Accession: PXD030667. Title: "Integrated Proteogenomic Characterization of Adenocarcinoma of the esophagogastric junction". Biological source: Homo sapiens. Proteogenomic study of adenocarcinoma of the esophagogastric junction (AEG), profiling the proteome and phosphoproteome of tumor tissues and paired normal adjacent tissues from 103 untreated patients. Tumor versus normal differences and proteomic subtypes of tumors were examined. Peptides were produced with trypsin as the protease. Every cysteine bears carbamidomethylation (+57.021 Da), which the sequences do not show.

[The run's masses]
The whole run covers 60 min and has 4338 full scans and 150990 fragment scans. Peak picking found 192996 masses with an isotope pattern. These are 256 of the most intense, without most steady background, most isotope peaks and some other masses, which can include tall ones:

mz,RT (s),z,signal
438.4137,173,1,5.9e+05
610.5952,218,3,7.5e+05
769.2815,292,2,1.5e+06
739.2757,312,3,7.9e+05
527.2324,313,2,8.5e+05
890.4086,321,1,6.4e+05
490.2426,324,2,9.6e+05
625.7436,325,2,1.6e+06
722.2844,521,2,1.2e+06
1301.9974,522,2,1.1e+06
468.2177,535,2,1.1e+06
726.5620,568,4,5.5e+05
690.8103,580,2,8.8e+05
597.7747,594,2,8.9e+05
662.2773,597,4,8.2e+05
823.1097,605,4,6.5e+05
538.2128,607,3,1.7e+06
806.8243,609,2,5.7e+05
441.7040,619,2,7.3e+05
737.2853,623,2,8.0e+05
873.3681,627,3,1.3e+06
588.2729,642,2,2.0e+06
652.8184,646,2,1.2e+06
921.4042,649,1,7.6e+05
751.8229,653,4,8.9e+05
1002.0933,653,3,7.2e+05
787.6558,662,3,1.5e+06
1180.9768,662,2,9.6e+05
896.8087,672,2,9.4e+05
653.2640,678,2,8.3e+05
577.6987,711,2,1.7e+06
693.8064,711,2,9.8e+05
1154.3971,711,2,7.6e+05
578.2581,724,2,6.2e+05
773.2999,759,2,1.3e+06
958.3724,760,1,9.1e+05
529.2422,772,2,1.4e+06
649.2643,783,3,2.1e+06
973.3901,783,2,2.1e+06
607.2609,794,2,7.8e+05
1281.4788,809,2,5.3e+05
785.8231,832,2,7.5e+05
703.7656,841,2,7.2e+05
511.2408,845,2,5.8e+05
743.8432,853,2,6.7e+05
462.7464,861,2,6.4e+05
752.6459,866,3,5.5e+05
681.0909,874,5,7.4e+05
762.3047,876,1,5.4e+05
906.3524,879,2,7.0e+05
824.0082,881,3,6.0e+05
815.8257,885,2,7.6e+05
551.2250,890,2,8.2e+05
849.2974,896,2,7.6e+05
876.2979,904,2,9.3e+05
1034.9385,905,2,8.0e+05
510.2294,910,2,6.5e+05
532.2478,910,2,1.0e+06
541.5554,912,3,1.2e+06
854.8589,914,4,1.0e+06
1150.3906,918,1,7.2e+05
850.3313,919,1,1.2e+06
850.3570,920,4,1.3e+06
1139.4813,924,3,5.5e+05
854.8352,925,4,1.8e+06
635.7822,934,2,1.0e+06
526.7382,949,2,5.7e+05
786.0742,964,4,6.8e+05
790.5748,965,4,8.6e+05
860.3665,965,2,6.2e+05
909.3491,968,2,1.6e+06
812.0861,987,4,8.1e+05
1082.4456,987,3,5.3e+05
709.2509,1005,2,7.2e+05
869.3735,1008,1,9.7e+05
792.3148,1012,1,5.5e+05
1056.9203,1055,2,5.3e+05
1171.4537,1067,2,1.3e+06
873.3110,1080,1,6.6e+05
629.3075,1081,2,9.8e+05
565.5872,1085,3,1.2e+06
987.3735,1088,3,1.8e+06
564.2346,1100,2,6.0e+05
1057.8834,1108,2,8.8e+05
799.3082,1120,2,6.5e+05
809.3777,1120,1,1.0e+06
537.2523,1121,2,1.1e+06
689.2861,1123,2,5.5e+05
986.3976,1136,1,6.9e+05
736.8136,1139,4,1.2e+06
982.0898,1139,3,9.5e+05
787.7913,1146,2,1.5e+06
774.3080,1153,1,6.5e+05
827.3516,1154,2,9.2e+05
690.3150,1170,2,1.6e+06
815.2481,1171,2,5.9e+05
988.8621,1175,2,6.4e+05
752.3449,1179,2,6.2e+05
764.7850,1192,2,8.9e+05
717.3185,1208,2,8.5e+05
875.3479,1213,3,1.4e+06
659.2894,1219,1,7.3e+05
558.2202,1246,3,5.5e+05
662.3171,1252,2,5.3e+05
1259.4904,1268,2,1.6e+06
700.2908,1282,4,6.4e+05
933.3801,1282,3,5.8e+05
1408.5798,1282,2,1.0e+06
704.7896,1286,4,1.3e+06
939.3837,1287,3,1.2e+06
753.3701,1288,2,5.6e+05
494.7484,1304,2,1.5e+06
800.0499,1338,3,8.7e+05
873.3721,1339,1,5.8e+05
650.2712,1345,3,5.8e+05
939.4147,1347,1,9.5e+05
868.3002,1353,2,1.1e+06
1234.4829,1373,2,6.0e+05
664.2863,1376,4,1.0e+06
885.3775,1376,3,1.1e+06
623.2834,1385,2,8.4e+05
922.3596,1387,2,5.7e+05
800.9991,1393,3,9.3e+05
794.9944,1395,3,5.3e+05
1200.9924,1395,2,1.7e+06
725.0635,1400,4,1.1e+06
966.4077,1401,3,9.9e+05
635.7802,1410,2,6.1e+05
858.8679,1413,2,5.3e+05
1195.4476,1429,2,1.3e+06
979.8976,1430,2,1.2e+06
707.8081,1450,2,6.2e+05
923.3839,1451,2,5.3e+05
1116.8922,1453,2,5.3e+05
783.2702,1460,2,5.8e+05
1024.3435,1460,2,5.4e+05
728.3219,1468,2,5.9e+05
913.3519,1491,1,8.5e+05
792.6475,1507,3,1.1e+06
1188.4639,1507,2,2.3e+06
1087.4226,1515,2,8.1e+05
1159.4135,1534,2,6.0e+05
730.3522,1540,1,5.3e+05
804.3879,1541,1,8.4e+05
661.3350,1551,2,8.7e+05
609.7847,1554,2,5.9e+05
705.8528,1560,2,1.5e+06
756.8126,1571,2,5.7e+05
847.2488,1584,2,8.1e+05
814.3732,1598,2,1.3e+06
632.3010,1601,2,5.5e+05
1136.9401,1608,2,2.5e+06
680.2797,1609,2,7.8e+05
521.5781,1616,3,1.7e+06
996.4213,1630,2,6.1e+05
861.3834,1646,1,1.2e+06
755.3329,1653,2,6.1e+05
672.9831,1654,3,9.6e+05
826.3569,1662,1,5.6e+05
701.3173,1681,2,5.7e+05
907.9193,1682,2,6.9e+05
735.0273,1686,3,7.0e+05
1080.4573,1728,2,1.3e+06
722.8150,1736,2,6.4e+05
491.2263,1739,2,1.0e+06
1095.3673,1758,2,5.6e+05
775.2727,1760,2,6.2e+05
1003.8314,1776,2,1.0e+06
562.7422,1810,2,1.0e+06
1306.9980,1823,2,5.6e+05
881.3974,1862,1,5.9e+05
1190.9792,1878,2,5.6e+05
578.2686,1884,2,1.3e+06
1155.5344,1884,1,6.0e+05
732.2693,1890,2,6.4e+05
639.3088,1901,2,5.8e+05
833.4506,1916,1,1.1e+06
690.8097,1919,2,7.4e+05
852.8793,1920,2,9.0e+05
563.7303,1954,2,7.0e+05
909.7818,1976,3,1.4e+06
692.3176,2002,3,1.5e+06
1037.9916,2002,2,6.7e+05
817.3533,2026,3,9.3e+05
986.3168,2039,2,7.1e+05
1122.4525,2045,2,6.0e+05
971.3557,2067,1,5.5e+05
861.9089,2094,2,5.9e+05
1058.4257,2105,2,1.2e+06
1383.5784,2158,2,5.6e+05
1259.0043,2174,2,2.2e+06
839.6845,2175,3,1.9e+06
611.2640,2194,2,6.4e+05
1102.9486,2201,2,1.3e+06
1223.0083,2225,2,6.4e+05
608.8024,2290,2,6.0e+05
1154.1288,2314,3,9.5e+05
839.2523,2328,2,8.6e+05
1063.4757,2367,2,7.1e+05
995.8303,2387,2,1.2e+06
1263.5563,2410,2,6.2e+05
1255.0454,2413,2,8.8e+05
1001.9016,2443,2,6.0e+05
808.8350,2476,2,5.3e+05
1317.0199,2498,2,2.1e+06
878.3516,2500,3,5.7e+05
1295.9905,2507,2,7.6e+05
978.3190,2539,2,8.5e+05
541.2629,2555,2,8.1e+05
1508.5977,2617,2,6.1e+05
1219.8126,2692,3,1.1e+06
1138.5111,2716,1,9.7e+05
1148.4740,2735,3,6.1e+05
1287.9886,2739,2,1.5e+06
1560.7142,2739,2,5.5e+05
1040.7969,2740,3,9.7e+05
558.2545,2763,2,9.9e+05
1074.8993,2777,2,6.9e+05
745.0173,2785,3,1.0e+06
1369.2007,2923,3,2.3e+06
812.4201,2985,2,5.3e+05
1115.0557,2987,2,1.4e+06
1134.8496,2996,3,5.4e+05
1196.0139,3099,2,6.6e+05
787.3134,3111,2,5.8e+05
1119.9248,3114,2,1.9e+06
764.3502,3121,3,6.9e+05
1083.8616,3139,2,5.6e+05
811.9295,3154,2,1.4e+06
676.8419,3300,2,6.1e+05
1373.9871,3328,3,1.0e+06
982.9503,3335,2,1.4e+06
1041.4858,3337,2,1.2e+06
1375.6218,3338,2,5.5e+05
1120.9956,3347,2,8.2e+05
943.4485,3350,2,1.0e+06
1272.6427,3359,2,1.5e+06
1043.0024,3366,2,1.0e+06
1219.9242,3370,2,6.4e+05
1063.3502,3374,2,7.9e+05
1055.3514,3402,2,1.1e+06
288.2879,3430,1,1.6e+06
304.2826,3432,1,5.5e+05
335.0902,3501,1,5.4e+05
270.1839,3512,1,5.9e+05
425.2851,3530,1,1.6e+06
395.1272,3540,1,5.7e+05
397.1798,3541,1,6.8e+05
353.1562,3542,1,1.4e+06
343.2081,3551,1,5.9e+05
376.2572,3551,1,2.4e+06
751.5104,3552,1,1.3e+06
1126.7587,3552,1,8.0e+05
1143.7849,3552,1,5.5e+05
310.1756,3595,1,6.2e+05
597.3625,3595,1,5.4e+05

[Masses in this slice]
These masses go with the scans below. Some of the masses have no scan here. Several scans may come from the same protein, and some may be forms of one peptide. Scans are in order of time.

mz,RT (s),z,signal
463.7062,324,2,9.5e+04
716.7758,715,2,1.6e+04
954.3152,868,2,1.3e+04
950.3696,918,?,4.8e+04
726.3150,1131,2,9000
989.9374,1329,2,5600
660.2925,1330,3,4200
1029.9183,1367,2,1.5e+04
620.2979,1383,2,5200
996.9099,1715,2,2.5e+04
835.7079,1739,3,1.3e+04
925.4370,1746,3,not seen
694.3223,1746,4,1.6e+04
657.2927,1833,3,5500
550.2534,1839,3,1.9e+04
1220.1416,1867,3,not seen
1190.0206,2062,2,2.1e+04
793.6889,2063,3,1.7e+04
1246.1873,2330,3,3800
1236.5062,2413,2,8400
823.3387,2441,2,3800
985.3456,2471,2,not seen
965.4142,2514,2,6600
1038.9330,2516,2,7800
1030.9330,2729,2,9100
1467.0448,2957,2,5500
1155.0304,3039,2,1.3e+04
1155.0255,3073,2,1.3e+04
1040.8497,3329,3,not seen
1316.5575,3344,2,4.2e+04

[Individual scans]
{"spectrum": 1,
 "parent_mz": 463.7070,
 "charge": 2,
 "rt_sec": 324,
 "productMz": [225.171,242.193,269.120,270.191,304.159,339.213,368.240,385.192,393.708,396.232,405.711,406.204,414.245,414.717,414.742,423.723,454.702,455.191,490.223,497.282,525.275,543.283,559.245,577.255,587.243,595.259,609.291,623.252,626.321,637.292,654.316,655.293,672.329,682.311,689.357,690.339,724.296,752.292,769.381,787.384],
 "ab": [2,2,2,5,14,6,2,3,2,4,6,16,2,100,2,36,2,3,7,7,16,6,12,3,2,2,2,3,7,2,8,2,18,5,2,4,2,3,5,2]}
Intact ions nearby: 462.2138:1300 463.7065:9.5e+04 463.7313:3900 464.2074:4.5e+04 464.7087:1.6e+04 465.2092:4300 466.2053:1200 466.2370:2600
Suggested sequence: no reliable match

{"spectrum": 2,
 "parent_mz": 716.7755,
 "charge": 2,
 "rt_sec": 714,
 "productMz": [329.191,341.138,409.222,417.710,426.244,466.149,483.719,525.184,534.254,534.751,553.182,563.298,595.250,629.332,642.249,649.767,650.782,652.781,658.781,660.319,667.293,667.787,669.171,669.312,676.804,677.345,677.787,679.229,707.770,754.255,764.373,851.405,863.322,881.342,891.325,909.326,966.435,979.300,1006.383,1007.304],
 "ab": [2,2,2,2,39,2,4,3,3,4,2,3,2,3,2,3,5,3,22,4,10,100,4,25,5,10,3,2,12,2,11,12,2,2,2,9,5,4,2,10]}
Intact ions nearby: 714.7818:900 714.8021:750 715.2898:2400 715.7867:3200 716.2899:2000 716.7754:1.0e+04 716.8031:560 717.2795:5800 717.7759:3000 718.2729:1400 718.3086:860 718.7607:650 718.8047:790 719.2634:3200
Suggested sequence: [Gln->pyro-Glu]-QS[Phospho]STDSSGGHPGPR - 45%; else [Gln->pyro-Glu]-QSS[Phospho]TDSSGGHPGPR - 35%; else [Gln->pyro-Glu]-QSST[Phospho]DSSGGHPGPR - 20%
Positional isomers that this scan does not fully resolve.
Protein: WW domain-containing transcription regulator protein 1 (WWTR1, Q9GZV5)
Matched peaks, assuming the first:
329.191 y3
426.244 y4
483.719 y10++
563.298 y5
660.319 y7-NH3
667.787 precursor-H3PO4++
669.171 b6
677.345 y7
707.770 precursor-H2O++
764.373 y8
851.405 y9
909.326 b10-H3PO4
966.435 y10
1006.383 b11-H3PO4
1007.304 b10

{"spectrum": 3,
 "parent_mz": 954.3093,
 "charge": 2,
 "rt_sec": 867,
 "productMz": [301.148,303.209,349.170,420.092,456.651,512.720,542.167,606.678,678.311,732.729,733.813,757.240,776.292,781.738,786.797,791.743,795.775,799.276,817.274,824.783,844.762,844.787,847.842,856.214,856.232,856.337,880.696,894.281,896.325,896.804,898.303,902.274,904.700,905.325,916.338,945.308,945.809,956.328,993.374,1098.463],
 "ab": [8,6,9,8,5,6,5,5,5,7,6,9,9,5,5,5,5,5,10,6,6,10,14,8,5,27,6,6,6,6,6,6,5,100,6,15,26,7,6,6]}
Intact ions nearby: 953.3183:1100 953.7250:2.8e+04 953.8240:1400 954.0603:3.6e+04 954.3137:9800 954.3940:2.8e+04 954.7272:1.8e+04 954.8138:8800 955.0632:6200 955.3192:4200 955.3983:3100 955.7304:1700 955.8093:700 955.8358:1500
Suggested sequence: NDVDDEEVHGS[Phospho]S[Phospho]DDSK - 50%; else NDVDDEEVHGS[Phospho]SDDS[Phospho]K - 20%; else NDVDDEEVHGSS[Phospho]DDS[Phospho]K - 20%
Positional isomers that this scan does not fully resolve.
Protein: Centromere protein C (CENPC, Q03188)
Matched peaks, assuming the first:
301.148 a3
349.170 y3
542.167 b5-NH3
732.729 y12++
757.240 y7-H3PO4
781.738 y13-NH3++
799.276 b7-H2O
817.274 b7
894.281 y8-H3PO4
905.325 precursor-H3PO4++
916.338 b8
945.308 precursor-H2O++
945.809 precursor-NH3++
993.374 y9-H3PO4

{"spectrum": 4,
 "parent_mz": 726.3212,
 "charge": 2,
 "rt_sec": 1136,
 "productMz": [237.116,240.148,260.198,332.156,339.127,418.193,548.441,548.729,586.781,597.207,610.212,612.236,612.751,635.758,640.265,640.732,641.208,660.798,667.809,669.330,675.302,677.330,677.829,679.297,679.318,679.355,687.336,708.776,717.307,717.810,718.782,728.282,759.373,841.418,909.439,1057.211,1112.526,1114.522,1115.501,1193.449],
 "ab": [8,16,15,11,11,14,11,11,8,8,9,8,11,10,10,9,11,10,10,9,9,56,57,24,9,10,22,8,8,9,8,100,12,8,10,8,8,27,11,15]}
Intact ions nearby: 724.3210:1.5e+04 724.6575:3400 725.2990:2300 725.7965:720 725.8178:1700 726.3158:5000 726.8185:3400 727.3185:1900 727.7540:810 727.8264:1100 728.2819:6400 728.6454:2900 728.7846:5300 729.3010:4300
Suggested sequence: RT[Phospho]PPNCAAEDIK - 60%
Protein: Zinc finger protein 608 (ZNF608, Q9ULD9), if the peptide is right
Matched peaks:
240.148 b2-H3PO4
260.198 y2
677.330 precursor-H3PO4++
677.829 precursor-H3PO4++ M+1
717.307 precursor-H2O++
717.810 precursor-NH3++
1114.522 y10

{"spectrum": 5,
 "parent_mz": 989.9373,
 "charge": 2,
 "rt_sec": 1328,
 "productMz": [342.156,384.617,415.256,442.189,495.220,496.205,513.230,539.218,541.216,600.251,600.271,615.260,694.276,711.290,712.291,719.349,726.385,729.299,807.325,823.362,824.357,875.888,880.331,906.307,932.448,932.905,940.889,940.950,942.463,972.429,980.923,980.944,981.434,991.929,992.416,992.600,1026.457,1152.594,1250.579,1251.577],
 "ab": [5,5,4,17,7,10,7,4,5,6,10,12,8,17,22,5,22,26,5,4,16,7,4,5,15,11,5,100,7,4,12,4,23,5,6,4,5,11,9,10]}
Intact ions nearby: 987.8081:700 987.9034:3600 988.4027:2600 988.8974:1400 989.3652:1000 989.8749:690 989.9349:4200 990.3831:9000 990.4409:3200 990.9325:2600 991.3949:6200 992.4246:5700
Suggested sequence: NPETASEPLSEPES[Phospho]QRK - 99%
Protein: Mitoguardin 2 (MIGA2, Q7L4E1)
Matched peaks:
442.189 b4
495.220 b5-H2O
496.205 b5-NH3
513.230 b5
600.271 b6
615.260 internal PETASE
711.290 b7-H2O
712.291 b7-NH3
726.385 y6-H3PO4
729.299 b7
807.325 y6-NH3
824.357 y6
875.888 y15-NH3++
932.905 y16++
940.950 precursor-H3PO4++
942.463 y8-H3PO4
980.944 precursor-H2O++
981.434 precursor-NH3++
1026.457 b10
1152.594 y10-H3PO4
1250.579 y10
1251.577 y10 M+1

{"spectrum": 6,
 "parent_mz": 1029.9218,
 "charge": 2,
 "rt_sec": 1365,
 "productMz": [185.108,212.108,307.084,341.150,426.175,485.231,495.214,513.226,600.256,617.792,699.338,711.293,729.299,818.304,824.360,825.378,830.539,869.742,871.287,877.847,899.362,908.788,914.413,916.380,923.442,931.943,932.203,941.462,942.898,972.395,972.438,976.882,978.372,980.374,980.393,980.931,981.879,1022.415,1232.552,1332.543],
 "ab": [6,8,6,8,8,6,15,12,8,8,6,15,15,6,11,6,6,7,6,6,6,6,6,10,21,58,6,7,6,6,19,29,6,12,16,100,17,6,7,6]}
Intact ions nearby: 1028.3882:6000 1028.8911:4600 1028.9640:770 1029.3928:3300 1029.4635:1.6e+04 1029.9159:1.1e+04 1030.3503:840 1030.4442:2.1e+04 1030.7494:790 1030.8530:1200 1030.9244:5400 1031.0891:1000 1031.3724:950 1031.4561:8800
Relative to scan 5, the neutral mass is about 79.97 Da heavier. The peaks in common include that scan's b5, b6, b7 and y6.
Suggested sequence: NPETASEPLS[Phospho]EPES[Phospho]QRK - 90%
Protein: Mitoguardin 2 (MIGA2, Q7L4E1)
Matched peaks:
485.231 a5
495.214 b5-H2O
513.226 b5
600.256 b6
711.293 b7-H2O
729.299 b7
824.360 y6
980.931 precursor-H3PO4++
1022.415 y8-H3PO4
1232.552 y10-H3PO4

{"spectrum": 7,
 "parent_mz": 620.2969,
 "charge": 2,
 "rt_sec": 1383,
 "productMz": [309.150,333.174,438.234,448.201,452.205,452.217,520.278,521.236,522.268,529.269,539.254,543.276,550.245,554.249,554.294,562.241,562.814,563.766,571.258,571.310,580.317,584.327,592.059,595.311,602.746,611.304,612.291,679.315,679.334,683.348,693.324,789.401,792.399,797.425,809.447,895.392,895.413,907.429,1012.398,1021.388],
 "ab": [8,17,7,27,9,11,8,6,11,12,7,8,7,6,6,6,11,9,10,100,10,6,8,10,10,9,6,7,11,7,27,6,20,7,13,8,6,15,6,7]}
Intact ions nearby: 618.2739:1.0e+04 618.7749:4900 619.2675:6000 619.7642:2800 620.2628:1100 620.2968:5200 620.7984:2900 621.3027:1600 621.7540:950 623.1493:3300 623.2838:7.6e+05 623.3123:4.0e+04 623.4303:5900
Suggested sequence: not identified

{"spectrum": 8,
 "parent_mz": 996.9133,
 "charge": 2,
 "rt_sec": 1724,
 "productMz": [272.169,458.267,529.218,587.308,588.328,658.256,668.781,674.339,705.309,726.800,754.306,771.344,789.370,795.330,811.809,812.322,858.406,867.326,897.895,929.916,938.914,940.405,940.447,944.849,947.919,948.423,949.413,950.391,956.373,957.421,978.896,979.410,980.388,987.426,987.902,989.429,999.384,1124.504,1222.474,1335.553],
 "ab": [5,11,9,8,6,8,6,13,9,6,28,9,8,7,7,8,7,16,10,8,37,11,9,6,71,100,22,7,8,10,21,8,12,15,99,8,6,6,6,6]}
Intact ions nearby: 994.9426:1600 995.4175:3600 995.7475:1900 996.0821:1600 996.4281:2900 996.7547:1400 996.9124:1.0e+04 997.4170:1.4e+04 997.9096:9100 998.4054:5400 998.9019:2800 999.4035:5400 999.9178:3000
Suggested sequence: not identified

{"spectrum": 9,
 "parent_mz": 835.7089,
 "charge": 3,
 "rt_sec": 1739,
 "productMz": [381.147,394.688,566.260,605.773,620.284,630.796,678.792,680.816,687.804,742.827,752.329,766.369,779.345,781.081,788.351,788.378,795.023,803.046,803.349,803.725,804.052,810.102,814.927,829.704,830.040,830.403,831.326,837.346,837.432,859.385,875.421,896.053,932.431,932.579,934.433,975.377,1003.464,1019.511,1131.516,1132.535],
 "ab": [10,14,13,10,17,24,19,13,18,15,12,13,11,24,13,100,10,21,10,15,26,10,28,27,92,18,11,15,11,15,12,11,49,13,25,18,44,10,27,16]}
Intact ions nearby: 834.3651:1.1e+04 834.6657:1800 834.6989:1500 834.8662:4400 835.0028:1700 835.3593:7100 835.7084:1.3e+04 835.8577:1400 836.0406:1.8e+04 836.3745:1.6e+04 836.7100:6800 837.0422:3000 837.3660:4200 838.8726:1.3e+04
Suggested sequence: SHSS[Phospho]PASLQLGTGAGAAGSPAQQHAH - 55%; else S[Phospho]HSSPASLQLGTGAGAAGSPAQQHAH - 20%; else SHS[Phospho]SPASLQLGTGAGAAGSPAQQHAH - 10%; else SHSSPAS[Phospho]LQLGTGAGAAGSPAQQHAH - 5%
Positional isomers that this scan does not fully resolve.
Protein: WW domain-containing transcription regulator protein 1 (WWTR1, Q9GZV5)
Matched peaks, assuming the first:
381.147 b4-H3PO4
394.688 y7++
566.260 y12++
620.284 y5
678.792 b14-H2O++
680.816 y15++
687.804 b14++
742.827 b16-H2O++
788.378 y7
803.046 precursor-H3PO4+++
829.704 precursor-H2O+++
830.040 precursor-NH3+++
859.385 b19++
875.421 y8
932.431 y9
934.433 b21-H2O++
975.377 b9
1003.464 y10
1131.516 y12

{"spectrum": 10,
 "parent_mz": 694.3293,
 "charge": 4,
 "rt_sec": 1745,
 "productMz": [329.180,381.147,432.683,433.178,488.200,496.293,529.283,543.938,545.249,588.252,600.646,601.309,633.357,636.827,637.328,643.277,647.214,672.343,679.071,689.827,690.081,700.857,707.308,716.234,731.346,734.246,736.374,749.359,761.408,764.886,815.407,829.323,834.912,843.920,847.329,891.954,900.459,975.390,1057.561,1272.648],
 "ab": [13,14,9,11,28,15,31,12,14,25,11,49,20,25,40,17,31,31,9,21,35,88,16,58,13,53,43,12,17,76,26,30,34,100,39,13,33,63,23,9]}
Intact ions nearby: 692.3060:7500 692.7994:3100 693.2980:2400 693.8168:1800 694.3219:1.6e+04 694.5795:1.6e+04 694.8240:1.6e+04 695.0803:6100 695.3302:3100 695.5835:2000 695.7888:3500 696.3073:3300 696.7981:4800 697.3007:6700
Suggested sequence: SHSS[Phospho]PASLQLGTGAGAAGSPAQQHAHLR - 75%; else SHS[Phospho]SPASLQLGTGAGAAGSPAQQHAHLR - 15%; else S[Phospho]HSSPASLQLGTGAGAAGSPAQQHAHLR - 5%
Positional isomers that this scan does not fully resolve.
Protein: WW domain-containing transcription regulator protein 1 (WWTR1, Q9GZV5)
Matched peaks, assuming the first:
329.180 internal SLQ
381.147 b4-H3PO4
488.200 b9++
496.293 y4
529.283 y9++
543.938 y17+++
600.646 y19+++
601.309 y11++
633.357 y5
636.827 y12++
643.277 b13-H2O++
647.214 b6
672.343 y13++
689.827 precursor-H2O++++
690.081 precursor-H2O++++ M+1
700.857 y14++
707.308 b15-H2O++
716.234 b7-H2O
734.246 b7
736.374 y15++
749.359 b8-H3PO4
761.408 y6
764.886 y16++
815.407 y17++
829.323 b8-H2O
834.912 y18-H2O++
843.920 y18++
847.329 b8
891.954 y19-NH3++
900.459 y19++
975.390 b9
1057.561 y9
1272.648 y12

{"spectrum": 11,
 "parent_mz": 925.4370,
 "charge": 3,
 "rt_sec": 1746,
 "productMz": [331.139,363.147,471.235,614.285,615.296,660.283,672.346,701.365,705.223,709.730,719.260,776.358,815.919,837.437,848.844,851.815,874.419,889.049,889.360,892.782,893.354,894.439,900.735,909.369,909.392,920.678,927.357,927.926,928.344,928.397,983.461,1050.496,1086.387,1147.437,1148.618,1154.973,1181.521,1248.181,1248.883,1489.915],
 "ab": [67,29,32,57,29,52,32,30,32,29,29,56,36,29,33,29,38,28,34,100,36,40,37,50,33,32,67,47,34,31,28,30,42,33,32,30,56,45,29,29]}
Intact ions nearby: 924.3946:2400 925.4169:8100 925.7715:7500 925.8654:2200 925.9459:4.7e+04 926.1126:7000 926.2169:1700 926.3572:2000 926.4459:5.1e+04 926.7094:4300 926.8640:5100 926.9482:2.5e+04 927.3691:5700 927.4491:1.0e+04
Suggested sequence: S[Phospho]HSSPASLQLGTGAGAAGSPAQQHAHLR - 30%; else SHSS[Phospho]PASLQLGTGAGAAGSPAQQHAHLR - 20%
Positional isomers that this scan does not fully resolve.
Protein: WW domain-containing transcription regulator protein 1 (WWTR1, Q9GZV5), if the peptide is right
Matched peaks, assuming the first:
672.346 y13++
892.782 precursor-H3PO4+++
894.439 b21-H3PO4++
1148.618 y24++

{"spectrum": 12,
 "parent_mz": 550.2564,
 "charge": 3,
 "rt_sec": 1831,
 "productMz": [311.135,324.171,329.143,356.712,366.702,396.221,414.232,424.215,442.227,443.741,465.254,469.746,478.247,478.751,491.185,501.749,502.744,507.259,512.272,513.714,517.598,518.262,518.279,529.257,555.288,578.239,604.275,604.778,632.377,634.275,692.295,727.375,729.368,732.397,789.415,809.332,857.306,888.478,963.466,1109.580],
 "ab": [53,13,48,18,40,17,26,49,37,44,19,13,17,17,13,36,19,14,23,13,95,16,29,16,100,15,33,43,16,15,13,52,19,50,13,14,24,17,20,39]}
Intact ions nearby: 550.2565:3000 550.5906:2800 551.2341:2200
Suggested sequence: no confident match

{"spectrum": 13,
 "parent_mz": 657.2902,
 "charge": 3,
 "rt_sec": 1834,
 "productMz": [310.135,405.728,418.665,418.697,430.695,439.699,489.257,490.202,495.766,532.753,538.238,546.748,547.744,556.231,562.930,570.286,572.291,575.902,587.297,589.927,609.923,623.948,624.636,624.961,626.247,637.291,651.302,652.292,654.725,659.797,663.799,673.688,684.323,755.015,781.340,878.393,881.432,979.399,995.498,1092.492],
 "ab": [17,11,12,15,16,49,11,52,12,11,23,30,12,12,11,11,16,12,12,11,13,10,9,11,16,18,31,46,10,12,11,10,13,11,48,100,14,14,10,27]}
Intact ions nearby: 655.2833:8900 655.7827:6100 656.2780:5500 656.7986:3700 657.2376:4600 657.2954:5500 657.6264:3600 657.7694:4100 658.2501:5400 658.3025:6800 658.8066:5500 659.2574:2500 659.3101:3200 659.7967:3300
Suggested sequence: THLHT[Phospho]PPDLPEGYEQR - 85%
Protein: E3 ubiquitin-protein ligase SMURF2 (SMURF2, Q9HAU4)
Matched peaks:
430.695 y7-H2O++
439.699 y7++
489.257 b4
490.202 b8++
546.748 b9++
572.291 b5-H3PO4
624.636 precursor-H3PO4+++
651.302 precursor-H2O+++
659.797 b11++
781.340 y6
878.393 y7
881.432 b8-H3PO4
979.399 b8
1092.492 b9

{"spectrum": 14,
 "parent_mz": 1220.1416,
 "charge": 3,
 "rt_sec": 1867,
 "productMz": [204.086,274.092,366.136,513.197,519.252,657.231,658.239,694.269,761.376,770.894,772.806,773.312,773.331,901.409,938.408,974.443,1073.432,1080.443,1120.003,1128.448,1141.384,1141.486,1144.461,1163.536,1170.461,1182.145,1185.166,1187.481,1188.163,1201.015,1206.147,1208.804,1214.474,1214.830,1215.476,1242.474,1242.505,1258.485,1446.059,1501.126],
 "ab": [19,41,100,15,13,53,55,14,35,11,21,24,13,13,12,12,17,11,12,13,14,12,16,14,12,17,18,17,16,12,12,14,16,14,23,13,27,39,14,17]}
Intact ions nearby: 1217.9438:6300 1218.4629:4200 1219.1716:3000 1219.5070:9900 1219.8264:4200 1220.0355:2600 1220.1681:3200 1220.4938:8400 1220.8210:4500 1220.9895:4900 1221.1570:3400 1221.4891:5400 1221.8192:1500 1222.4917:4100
Suggested sequence: EEGSQLENGEAPEENENEESAGTDS[Phospho]GQELGSEAR - 50%
Protein: Zinc finger and BTB domain-containing protein 17 (ZBTB17, Q13105), if the peptide is right
Matched peaks:
513.197 b5-H2O
519.252 y5
761.376 y7
772.806 y15++
773.312 y15++ M+1
773.331 b7
1073.432 b10
1080.443 y20++
1144.461 b11
1187.481 precursor-H3PO4+++
1214.474 precursor-NH3+++

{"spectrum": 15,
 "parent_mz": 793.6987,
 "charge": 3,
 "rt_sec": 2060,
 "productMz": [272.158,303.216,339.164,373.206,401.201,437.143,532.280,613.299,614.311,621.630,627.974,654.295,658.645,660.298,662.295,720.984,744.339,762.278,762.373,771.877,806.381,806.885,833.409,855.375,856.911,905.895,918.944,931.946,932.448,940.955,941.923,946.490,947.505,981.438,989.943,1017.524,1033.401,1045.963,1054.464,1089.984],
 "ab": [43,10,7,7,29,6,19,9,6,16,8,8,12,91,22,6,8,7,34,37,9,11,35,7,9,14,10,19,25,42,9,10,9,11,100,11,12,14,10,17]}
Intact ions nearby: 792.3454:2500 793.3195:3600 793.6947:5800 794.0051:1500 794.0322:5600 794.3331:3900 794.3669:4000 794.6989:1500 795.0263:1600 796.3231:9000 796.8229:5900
Suggested sequence: SLAEPATS[Phospho]PGGNAEALATEGGDKR - 99%
Protein: Zinc finger and BTB domain-containing protein 17 (ZBTB17, Q13105)
Matched peaks:
272.158 b3
303.216 y2
373.206 a4
401.201 b4
437.143 internal PATS[Phospho]
532.280 y5
762.373 y7
771.877 y16++
806.381 y17-H3PO4++
806.885 y17-H3PO4++ M+1
833.409 y8
855.375 y17++
856.911 y18-H3PO4++
905.895 y18++
940.955 y20-H3PO4++
946.490 y9
981.438 y20-NH3++
989.943 y20++
1017.524 y10
1054.464 y21++
1089.984 y22++

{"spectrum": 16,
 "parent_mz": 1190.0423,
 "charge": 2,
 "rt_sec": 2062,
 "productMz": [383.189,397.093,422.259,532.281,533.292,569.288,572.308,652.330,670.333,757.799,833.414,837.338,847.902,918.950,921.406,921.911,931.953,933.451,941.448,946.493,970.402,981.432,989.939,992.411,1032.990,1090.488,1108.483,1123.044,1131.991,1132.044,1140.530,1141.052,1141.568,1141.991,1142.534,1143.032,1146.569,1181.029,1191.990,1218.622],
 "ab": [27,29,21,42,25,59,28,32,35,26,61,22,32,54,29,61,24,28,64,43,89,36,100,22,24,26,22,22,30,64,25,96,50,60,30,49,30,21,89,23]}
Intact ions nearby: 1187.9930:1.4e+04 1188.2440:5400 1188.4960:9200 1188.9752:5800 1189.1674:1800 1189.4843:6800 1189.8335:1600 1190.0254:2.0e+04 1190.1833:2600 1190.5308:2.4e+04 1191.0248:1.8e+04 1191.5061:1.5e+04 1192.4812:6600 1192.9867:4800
Same neutral mass as scan 15, at another charge and at about the same time. The peaks in common include scan 15's y5, y8, y9 and y20++.
Suggested sequence: SLAEPATS[Phospho]PGGNAEALATEGGDKR - 85%
Protein: Zinc finger and BTB domain-containing protein 17 (ZBTB17, Q13105)
Matched peaks:
383.189 b4-H2O
532.281 y5
569.288 b6
652.330 b7-H2O
670.333 b7
833.414 y8
837.338 b8
946.493 y9
981.432 y20-NH3++
989.939 y20++
1141.052 precursor-H3PO4++
1146.569 y11
1181.029 precursor-H2O++

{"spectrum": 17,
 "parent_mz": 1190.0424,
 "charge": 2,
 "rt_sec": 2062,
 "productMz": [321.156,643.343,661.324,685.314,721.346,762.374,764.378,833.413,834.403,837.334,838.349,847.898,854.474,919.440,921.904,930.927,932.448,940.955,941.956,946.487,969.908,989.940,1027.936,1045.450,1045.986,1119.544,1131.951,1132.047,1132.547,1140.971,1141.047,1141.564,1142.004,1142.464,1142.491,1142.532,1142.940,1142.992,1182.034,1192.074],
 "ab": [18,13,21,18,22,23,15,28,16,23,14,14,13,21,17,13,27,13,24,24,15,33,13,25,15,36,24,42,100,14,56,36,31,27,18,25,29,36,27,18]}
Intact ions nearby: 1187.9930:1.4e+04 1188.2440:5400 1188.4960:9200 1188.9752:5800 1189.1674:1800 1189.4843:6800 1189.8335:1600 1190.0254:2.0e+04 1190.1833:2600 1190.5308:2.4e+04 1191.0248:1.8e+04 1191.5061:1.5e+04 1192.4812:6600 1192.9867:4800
Same precursor as scan 16 and at about the same time. Shared peaks include scan 16's b8, y8, y9 and y20++.
Suggested sequence: SLAEPATS[Phospho]PGGNAEALATEGGDKR - 65%; else SLAEPAT[Phospho]SPGGNAEALATEGGDKR - 20%; else S[Phospho]LAEPATSPGGNAEALATEGGDKR - 5%
Positional isomers that this scan does not fully resolve.
Protein: Zinc finger and BTB domain-containing protein 17 (ZBTB17, Q13105)
Matched peaks, assuming the first:
661.324 y6
762.374 y7
833.413 y8
837.334 b8
940.955 y20-H3PO4++
946.487 y9
989.940 y20++
1045.450 y21-H2O++
1141.047 precursor-H3PO4++

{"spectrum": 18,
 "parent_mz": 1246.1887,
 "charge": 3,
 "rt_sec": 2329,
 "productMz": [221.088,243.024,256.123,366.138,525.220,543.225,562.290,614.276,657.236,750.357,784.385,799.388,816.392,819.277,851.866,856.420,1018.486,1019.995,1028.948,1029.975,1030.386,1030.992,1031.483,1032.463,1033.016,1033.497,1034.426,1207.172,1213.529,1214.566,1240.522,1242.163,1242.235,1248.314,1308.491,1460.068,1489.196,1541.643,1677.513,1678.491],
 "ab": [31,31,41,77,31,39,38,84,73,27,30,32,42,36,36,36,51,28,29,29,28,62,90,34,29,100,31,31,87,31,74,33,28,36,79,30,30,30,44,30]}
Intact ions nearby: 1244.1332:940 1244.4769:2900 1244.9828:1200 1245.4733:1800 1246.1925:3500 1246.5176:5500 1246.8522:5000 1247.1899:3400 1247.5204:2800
Suggested sequence: S[Phospho]PASAEAPGDSGERSEGEAMEICSEPVAASPAPAGER - 20%; else SPASAEAPGDSGERSEGEAMEICS[Phospho]EPVAASPAPAGER - 15%; else SPASAEAPGDSGERSEGEAMEICSEPVAAS[Phospho]PAPAGER - 10%; else SPASAEAPGDS[Phospho]GERSEGEAMEICSEPVAASPAPAGER - 5%
Positional isomers that this scan does not fully resolve.
Protein: Zinc finger protein 511 (ZNF511, Q8NB15), if the peptide is right
Matched peaks, assuming the first:
525.220 b6-H3PO4
784.385 y8
1213.529 precursor-H3PO4+++
1240.522 precursor-NH3+++

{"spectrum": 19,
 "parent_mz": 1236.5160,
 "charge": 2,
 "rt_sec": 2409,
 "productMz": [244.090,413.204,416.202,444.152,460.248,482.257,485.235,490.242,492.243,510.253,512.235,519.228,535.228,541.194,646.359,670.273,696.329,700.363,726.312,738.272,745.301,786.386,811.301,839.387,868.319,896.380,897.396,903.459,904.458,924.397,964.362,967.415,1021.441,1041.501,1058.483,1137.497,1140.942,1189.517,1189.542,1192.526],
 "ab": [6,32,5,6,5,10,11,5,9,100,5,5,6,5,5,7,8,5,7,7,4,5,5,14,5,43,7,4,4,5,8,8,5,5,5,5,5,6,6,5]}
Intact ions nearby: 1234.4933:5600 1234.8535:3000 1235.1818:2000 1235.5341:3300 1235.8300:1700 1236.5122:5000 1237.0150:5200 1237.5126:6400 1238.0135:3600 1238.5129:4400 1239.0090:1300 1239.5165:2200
Suggested sequence: DGAEGQPALAETS[Phospho]PTAPECPPPAE - 80%; else DGAEGQPALAET[Phospho]SPTAPECPPPAE - 5%
Positional isomers that this scan does not fully resolve.
Protein: Zinc finger and BTB domain-containing protein 17 (ZBTB17, Q13105)
Matched peaks, assuming the first:
244.090 b3
413.204 y4
482.257 internal PALAE
492.243 y5-H2O
510.253 y5
541.194 b6-NH3
726.312 b8
839.387 b9
896.380 y8
967.415 y9
1021.441 b11-H2O

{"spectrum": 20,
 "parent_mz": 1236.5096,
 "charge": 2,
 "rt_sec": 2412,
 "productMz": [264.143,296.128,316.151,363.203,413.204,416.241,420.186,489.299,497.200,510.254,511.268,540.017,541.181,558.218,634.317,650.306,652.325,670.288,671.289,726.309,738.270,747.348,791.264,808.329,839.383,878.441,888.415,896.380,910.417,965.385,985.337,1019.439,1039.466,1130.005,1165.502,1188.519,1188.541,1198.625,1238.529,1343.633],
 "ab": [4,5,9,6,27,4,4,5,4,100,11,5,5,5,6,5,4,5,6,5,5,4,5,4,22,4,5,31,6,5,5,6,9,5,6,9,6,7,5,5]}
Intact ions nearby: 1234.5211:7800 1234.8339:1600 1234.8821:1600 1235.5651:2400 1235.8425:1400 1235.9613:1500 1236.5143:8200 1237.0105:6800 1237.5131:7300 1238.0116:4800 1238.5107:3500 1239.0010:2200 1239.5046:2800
Suggested sequence: DGAEGQPALAETS[Phospho]PTAPECPPPAE - 80%; else DGAEGQPALAET[Phospho]SPTAPECPPPAE - 10%
Positional isomers that this scan does not fully resolve.
Protein: Zinc finger and BTB domain-containing protein 17 (ZBTB17, Q13105)
Matched peaks, assuming the first:
316.151 y3
363.203 internal PPPA
413.204 y4
510.254 y5
541.181 b6-NH3
558.218 b6
670.288 y6
726.309 b8
839.383 b9
896.380 y8
910.417 b10
1039.466 b11
1165.502 y11

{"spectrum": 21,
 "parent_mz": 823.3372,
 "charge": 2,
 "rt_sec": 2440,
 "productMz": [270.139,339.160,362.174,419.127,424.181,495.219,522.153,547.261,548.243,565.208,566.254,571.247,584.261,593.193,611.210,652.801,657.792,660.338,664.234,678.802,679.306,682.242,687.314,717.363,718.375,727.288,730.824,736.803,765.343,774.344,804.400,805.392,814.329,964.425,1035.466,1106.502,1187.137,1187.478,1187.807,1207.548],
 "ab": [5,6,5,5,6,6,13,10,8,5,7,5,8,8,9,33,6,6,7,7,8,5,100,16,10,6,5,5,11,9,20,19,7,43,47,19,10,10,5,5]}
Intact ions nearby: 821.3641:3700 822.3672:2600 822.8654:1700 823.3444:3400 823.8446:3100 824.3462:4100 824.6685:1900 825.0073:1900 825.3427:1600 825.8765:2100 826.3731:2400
Suggested sequence: SSS[Phospho]PTAACSGLWDAR - 95%
Protein: Mitoguardin 2 (MIGA2, Q7L4E1)
Matched peaks:
522.153 b5-H2O
547.261 y4
584.261 b7-H3PO4
593.193 b6-H2O
611.210 b6
652.801 y12++
660.338 y5
664.234 b7-H2O
682.242 b7
687.314 y13-H3PO4++
717.363 y6
727.288 y13-H2O++
730.824 y14-H3PO4++
774.344 precursor-H3PO4++
804.400 y7
814.329 precursor-H2O++
964.425 y8
1035.466 y9
1106.502 y10
1207.548 y11

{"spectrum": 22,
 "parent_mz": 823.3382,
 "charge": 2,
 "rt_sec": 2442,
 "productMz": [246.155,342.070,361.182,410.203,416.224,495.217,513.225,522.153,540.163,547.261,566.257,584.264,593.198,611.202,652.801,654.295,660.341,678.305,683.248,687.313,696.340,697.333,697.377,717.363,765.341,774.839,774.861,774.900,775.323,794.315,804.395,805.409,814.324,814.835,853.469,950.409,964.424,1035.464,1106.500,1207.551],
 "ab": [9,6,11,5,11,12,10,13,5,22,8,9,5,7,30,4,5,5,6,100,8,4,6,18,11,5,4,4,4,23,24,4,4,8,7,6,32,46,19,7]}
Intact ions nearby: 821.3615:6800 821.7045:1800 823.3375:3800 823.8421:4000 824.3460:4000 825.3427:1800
The same precursor as scan 21 and at about the same time. The peaks in common include scan 21's y5, y6, y7, y8, y9, y10, y11 and y12++.
Suggested sequence: SSS[Phospho]PTAACSGLWDAR - 95%
Protein: Mitoguardin 2 (MIGA2, Q7L4E1)
Matched peaks:
246.155 y2
342.070 b3
361.182 y3
513.225 b6-H3PO4
522.153 b5-H2O
540.163 b5
547.261 y4
584.264 b7-H3PO4
593.198 b6-H2O
611.202 b6
652.801 y12++
660.341 y5
687.313 y13-H3PO4++
717.363 y6
804.395 y7
814.324 precursor-H2O++
964.424 y8
1035.464 y9
1106.500 y10
1207.551 y11

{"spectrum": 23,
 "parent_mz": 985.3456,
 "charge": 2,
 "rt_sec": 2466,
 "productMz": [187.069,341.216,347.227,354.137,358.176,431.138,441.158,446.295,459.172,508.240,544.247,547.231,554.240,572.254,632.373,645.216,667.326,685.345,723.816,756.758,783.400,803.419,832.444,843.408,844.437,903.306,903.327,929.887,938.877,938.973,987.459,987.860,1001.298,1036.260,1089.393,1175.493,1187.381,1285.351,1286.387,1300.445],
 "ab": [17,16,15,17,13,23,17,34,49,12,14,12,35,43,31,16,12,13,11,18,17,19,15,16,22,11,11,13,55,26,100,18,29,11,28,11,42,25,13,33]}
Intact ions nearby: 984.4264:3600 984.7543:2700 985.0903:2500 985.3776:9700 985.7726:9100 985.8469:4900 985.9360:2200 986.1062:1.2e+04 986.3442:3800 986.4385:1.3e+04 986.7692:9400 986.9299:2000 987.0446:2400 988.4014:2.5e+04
Suggested sequence: EVDDILGEGS[Phospho]DDSDS[Phospho]EK - 55%; else EVDDILGEGS[Phospho]DDS[Phospho]DSEK - 35%
Positional isomers that this scan does not fully resolve.
Protein: RNA polymerase II subunit A C-terminal domain phosphatase (CTDP1, Q9Y5B0)
Matched peaks, assuming the first:
441.158 b4-H2O
459.172 b4
547.231 y5-H3PO4
554.240 b5-H2O
572.254 b5
645.216 y5
667.326 b6-H2O
685.345 b6
1001.298 y9-H3PO4
1187.381 y11-H3PO4
1285.351 y11
1300.445 y12-H3PO4

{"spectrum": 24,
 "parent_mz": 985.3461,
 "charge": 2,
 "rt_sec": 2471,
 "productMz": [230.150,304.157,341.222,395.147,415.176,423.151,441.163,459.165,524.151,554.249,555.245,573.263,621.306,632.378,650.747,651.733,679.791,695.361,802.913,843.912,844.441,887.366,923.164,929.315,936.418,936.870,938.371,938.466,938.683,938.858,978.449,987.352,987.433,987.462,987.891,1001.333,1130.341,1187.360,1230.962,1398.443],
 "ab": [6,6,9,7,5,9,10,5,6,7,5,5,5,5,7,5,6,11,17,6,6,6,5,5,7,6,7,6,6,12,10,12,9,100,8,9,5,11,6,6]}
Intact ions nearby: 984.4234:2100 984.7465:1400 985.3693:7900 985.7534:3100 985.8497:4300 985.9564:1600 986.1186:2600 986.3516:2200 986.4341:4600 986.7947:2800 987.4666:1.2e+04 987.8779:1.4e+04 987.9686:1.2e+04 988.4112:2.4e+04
Suggested sequence: EVDDILGEGS[Phospho]DDSDS[Phospho]EK - 35%; else EVDDILGEGSDDS[Phospho]DS[Phospho]EK - 25%; else EVDDILGEGS[Phospho]DDS[Phospho]DSEK - 25%
Positional isomers that this scan does not fully resolve.
Protein: RNA polymerase II subunit A C-terminal domain phosphatase (CTDP1, Q9Y5B0)
Matched peaks, assuming the first:
441.163 b4-H2O
459.165 b4
554.249 b5-H2O
1130.341 y10-H3PO4
1187.360 y11-H3PO4
1398.443 y12

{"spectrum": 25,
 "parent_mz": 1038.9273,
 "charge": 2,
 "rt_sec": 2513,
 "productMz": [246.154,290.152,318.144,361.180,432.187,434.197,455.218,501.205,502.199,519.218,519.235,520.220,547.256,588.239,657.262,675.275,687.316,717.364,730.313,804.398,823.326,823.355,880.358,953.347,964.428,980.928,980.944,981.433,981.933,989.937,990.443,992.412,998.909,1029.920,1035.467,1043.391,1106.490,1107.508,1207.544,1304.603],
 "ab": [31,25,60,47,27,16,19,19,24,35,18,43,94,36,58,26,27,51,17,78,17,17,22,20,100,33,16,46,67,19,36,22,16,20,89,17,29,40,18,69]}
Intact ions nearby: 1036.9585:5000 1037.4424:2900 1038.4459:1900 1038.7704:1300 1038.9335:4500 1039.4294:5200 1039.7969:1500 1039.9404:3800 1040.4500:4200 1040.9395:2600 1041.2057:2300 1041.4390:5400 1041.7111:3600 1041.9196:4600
Relative to scan 22, the neutral mass is about 431.18 Da heavier. Recurring here: that scan's y3, y4, y6, y7, y8, y9, y10 and y11.
Suggested sequence: M[Oxidation]AVNSSS[Phospho]PTAACSGLWDAR - 60%; else M[Oxidation]AVNSS[Phospho]SPTAACSGLWDAR - 35%
Positional isomers that this scan does not fully resolve.
Protein: Mitoguardin 2 (MIGA2, Q7L4E1)
Matched peaks, assuming the first:
246.154 y2
290.152 a3
318.144 b3
361.180 y3
432.187 b4
455.218 b5-CH4SO
501.205 b5-H2O
502.199 b5-NH3
519.218 b5
547.256 y4
588.239 b6-H2O
675.275 b7-H3PO4
687.316 y13-H3PO4++
717.364 y6
804.398 y7
823.326 y15++
880.358 y16++
953.347 b9-H2O
964.428 y8
989.937 precursor-H3PO4++
990.443 precursor-H3PO4++ M+1
1029.920 precursor-H2O++
1035.467 y9
1106.490 y10
1207.544 y11
1304.603 y12

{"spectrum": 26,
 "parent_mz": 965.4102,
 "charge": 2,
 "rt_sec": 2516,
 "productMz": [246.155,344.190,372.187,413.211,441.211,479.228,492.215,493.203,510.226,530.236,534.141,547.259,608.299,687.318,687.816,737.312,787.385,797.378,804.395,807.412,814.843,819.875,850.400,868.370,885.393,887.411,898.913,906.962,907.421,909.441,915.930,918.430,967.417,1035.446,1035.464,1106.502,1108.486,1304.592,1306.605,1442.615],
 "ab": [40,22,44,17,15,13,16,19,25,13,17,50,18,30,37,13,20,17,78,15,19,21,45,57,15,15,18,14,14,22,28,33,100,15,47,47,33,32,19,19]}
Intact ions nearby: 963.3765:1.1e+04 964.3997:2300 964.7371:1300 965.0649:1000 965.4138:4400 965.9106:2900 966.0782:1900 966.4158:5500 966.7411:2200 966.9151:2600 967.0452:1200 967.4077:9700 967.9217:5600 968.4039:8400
Compared with scan 22, this peptide measures about 284.14 Da heavier. Shared peaks include scan 22's y2, y4, y7, y9 and y10.
Suggested sequence: AVNSSS[Phospho]PTAACSGLWDAR - 80%; else AVNSS[Phospho]SPTAACSGLWDAR - 10%
Positional isomers that this scan does not fully resolve.
Protein: Mitoguardin 2 (MIGA2, Q7L4E1)
Matched peaks, assuming the first:
246.155 y2
344.190 a4
372.187 b4
441.211 b5-H2O
530.236 y4-NH3
547.259 y4
687.318 y13-H3PO4++
687.816 y13-H3PO4++ M+1
797.378 b9-H3PO4
804.395 y7
1035.464 y9
1106.502 y10
1304.592 y12

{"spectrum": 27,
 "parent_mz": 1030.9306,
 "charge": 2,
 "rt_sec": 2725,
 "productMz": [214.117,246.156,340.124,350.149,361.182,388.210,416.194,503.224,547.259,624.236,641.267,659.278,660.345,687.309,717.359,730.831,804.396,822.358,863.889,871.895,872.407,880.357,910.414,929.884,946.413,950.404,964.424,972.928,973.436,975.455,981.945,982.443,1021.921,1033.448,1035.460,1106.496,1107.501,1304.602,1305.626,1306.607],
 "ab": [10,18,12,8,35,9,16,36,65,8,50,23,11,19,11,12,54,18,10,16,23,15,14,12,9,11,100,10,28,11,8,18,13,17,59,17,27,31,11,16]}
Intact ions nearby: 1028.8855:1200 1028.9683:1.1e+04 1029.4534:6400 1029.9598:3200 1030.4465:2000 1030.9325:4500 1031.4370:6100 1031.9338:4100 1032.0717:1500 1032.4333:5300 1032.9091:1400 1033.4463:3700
Relative to scan 22, this peptide measures about 415.18 Da heavier. Recurring here: that scan's y3, y4, y5, y6, y7, y8, y9 and y10.
Suggested sequence: MAVNSSS[Phospho]PTAACSGLWDAR - 95%
Protein: Mitoguardin 2 (MIGA2, Q7L4E1)
Matched peaks:
214.117 internal VN
246.156 y2
361.182 y3
416.194 b4
503.224 b5
547.259 y4
659.278 b7-H3PO4
660.345 y5
687.309 y13-H3PO4++
717.359 y6
730.831 y14-H3PO4++
804.396 y7
880.357 y16++
929.884 y17++
946.413 y8-H2O
964.424 y8
981.945 precursor-H3PO4++
982.443 precursor-H3PO4++ M+1
1021.921 precursor-H2O++
1035.460 y9
1106.496 y10
1304.602 y12

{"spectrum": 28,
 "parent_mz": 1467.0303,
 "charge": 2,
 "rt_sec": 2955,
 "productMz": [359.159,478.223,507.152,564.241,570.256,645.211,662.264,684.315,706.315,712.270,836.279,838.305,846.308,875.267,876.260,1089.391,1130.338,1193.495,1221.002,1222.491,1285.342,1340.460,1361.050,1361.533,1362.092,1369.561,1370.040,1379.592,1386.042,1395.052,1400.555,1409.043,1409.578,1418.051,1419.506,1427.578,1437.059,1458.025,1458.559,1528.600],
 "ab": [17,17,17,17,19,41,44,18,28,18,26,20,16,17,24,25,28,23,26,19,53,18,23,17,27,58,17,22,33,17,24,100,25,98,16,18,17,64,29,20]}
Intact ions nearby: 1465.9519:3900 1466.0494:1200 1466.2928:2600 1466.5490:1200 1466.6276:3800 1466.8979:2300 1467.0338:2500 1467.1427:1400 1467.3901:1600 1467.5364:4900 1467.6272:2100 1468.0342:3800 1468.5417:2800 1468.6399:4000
Suggested sequence: EDLESM[Oxidation]DKEVDDILGEGS[Phospho]DDS[Phospho]DSEK - 50%; else EDLESM[Oxidation]DKEVDDILGEGS[Phospho]DDSDS[Phospho]EK - 30%
Positional isomers that this scan does not fully resolve.
Protein: RNA polymerase II subunit A C-terminal domain phosphatase (CTDP1, Q9Y5B0), if the peptide is right
Matched peaks, assuming the first:
478.223 y4
645.211 y5
662.264 y6-H3PO4
875.267 y7
1130.338 y10-H3PO4
1285.342 y11
1418.051 precursor-H3PO4++
1458.025 precursor-H2O++

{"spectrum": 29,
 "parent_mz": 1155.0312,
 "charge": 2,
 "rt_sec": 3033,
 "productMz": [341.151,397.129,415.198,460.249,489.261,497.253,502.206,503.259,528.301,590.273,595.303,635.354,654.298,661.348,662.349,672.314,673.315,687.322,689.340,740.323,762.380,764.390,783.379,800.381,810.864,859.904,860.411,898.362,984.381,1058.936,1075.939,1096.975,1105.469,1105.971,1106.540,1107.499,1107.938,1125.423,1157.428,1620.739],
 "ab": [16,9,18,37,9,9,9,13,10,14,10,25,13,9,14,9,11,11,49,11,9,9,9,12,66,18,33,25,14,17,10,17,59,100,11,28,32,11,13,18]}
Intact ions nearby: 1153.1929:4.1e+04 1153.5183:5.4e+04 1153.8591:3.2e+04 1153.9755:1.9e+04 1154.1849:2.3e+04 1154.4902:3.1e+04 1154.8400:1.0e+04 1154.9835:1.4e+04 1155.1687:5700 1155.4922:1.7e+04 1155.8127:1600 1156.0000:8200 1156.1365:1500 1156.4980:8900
Suggested sequence: FWAANVPPSEALQPSSS[Phospho]PSTR - 45%; else FWAANVPPSEALQPS[Phospho]SSPSTR - 10%; else FWAANVPPSEALQPSS[Phospho]SPSTR - 5%
Positional isomers that this scan does not fully resolve.
Protein: Arf-GAP with Rho-GAP domain, ANK repeat and PH domain-containing protein 1 (ARAP1, Q96P48), if the peptide is right
Matched peaks, assuming the first:
460.249 y4
590.273 b5
661.348 a6
672.314 b6-NH3
689.340 b6
800.381 y8-H3PO4
810.864 y15++
860.411 y16++
898.362 y8
1620.739 y15

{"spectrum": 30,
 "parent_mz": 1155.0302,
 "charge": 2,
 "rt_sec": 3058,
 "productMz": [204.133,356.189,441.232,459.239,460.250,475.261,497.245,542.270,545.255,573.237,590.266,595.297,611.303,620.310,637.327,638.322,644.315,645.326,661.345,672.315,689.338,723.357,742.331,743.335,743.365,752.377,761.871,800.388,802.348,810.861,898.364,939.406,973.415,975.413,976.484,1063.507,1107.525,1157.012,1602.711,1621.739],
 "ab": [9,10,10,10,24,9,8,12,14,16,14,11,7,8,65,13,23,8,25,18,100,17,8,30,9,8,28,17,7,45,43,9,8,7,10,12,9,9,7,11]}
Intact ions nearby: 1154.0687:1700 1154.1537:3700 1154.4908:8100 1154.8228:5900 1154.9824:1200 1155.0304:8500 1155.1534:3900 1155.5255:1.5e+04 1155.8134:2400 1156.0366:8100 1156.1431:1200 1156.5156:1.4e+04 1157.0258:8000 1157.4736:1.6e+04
Suggested sequence: FWAANVPPSEALQPSSS[Phospho]PSTR - 45%; else FWAANVPPSEALQPSS[Phospho]SPSTR - 10%; else FWAANVPPSEALQPS[Phospho]SSPSTR - 5%
Positional isomers that this scan does not fully resolve.
Protein: Arf-GAP with Rho-GAP domain, ANK repeat and PH domain-containing protein 1 (ARAP1, Q96P48), if the peptide is right
Matched peaks, assuming the first:
460.250 y4
590.266 b5
661.345 a6
672.315 b6-NH3
689.338 b6
761.871 y15-H3PO4++
800.388 y8-H3PO4
802.348 y15-NH3++
810.861 y15++
898.364 y8
1602.711 y15-H2O

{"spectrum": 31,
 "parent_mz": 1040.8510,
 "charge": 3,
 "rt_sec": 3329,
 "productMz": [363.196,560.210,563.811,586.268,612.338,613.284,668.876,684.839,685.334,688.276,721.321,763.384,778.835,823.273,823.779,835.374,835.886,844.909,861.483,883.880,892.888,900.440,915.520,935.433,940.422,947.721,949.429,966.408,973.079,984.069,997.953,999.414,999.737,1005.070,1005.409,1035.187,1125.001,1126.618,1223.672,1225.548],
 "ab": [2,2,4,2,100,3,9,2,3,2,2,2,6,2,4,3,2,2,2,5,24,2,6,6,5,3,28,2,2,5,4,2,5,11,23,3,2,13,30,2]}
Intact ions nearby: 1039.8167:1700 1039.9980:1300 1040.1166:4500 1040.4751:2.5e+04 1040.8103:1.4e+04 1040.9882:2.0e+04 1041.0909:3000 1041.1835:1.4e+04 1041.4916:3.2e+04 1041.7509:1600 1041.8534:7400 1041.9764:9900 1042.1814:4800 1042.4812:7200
Suggested sequence: unassigned

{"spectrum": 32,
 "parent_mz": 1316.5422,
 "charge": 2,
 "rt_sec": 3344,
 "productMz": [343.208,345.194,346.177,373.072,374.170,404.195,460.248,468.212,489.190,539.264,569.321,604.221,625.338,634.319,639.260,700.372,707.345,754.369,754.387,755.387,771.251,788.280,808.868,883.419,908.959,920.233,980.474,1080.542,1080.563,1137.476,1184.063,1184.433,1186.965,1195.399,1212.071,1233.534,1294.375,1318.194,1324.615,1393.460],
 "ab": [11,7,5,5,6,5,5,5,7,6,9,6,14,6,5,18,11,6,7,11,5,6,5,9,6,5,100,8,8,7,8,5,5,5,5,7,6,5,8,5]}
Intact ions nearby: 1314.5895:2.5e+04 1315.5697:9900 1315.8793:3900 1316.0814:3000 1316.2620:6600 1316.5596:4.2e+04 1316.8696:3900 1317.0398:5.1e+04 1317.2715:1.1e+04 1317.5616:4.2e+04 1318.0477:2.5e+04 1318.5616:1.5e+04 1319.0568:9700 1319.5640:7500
Suggested sequence: LFPEFDDS[Phospho]DYDEVPEEGPGAPAR - 55%; else LFPEFDDSDY[Phospho]DEVPEEGPGAPAR - 35%
Positional isomers that this scan does not fully resolve.
Protein: Arf-GAP with Rho-GAP domain, ANK repeat and PH domain-containing protein 1 (ARAP1, Q96P48)
Matched peaks, assuming the first:
343.208 y3
374.170 internal FPE
604.221 internal PEFDD
625.338 y7
634.319 b5
754.387 y8
883.419 y9
980.474 y10
1137.476 y21-H3PO4++

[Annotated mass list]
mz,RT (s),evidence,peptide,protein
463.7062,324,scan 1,not assigned,-
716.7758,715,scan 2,[Gln->pyro-Glu]-QS[Phospho]STDSSGGHPGPR (site uncertain),WWTR1
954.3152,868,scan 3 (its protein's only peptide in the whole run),NDVDDEEVHGS[Phospho]S[Phospho]DDSK (site uncertain),CENPC (rests on one peptide)
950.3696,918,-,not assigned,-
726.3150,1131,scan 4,RT[Phospho]PPNCAAEDIK (uncertain),"ZNF608, if the peptide is right"
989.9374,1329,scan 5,NPETASEPLSEPES[Phospho]QRK,MIGA2
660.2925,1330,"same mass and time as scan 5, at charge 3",NPETASEPLSEPES[Phospho]QRK,MIGA2
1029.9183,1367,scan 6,NPETASEPLS[Phospho]EPES[Phospho]QRK,MIGA2
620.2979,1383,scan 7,not assigned,-
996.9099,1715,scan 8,not assigned,-
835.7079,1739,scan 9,SHSS[Phospho]PASLQLGTGAGAAGSPAQQHAH (site uncertain),WWTR1
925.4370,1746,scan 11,S[Phospho]HSSPASLQLGTGAGAAGSPAQQHAHLR (only a guess),"WWTR1, if the peptide is right"
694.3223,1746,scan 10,SHSS[Phospho]PASLQLGTGAGAAGSPAQQHAHLR (site uncertain),WWTR1
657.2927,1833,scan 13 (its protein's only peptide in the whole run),THLHT[Phospho]PPDLPEGYEQR,SMURF2 (rests on one peptide)
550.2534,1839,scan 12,not assigned,-
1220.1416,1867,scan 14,EEGSQLENGEAPEENENEESAGTDS[Phospho]GQELGSEAR (uncertain),"ZBTB17, if the peptide is right"
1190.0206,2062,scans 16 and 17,SLAEPATS[Phospho]PGGNAEALATEGGDKR,ZBTB17
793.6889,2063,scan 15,SLAEPATS[Phospho]PGGNAEALATEGGDKR,ZBTB17
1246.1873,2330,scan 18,S[Phospho]PASAEAPGDSGERSEGEAMEICSEPVAASPAPAGER (only a guess),"ZNF511, if the peptide is right"
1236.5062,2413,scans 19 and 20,DGAEGQPALAETS[Phospho]PTAPECPPPAE (site uncertain),ZBTB17
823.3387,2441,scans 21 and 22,SSS[Phospho]PTAACSGLWDAR,MIGA2
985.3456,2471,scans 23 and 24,EVDDILGEGS[Phospho]DDSDS[Phospho]EK (site uncertain),CTDP1
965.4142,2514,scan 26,AVNSSS[Phospho]PTAACSGLWDAR (site uncertain),MIGA2
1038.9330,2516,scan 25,M[Oxidation]AVNSSS[Phospho]PTAACSGLWDAR (site uncertain),MIGA2
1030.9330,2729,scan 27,MAVNSSS[Phospho]PTAACSGLWDAR,MIGA2
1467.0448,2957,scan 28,EDLESM[Oxidation]DKEVDDILGEGS[Phospho]DDS[Phospho]DSEK (uncertain),"CTDP1, if the peptide is right"
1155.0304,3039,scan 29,FWAANVPPSEALQPSSS[Phospho]PSTR (only a guess),"ARAP1, if the peptide is right"
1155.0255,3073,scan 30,FWAANVPPSEALQPSSS[Phospho]PSTR (only a guess),"ARAP1, if the peptide is right"
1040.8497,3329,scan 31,not assigned,-
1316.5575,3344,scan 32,LFPEFDDS[Phospho]DYDEVPEEGPGAPAR (site uncertain),ARAP1

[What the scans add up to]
- Scans 2, 9 and 10: 3 peptides of WW domain-containing transcription regulator protein 1 (WWTR1, Q9GZV5). These scans cover residues 64-77 and 87-114 of its 400 residues. Scan 11 may belong here too.
- Scans 5, 6, 21, 22, 25, 26 and 27: 4 peptides of Mitoguardin 2 (MIGA2, Q7L4E1). These scans cover residues 142-160 and 215-231 of its 593 residues.
- Scans 15, 16, 17, 19 and 20: 2 peptides of Zinc finger and BTB domain-containing protein 17 (ZBTB17, Q13105). These scans cover residues 113-136 and 780-803 of its 803 residues. Scan 14 may belong here too.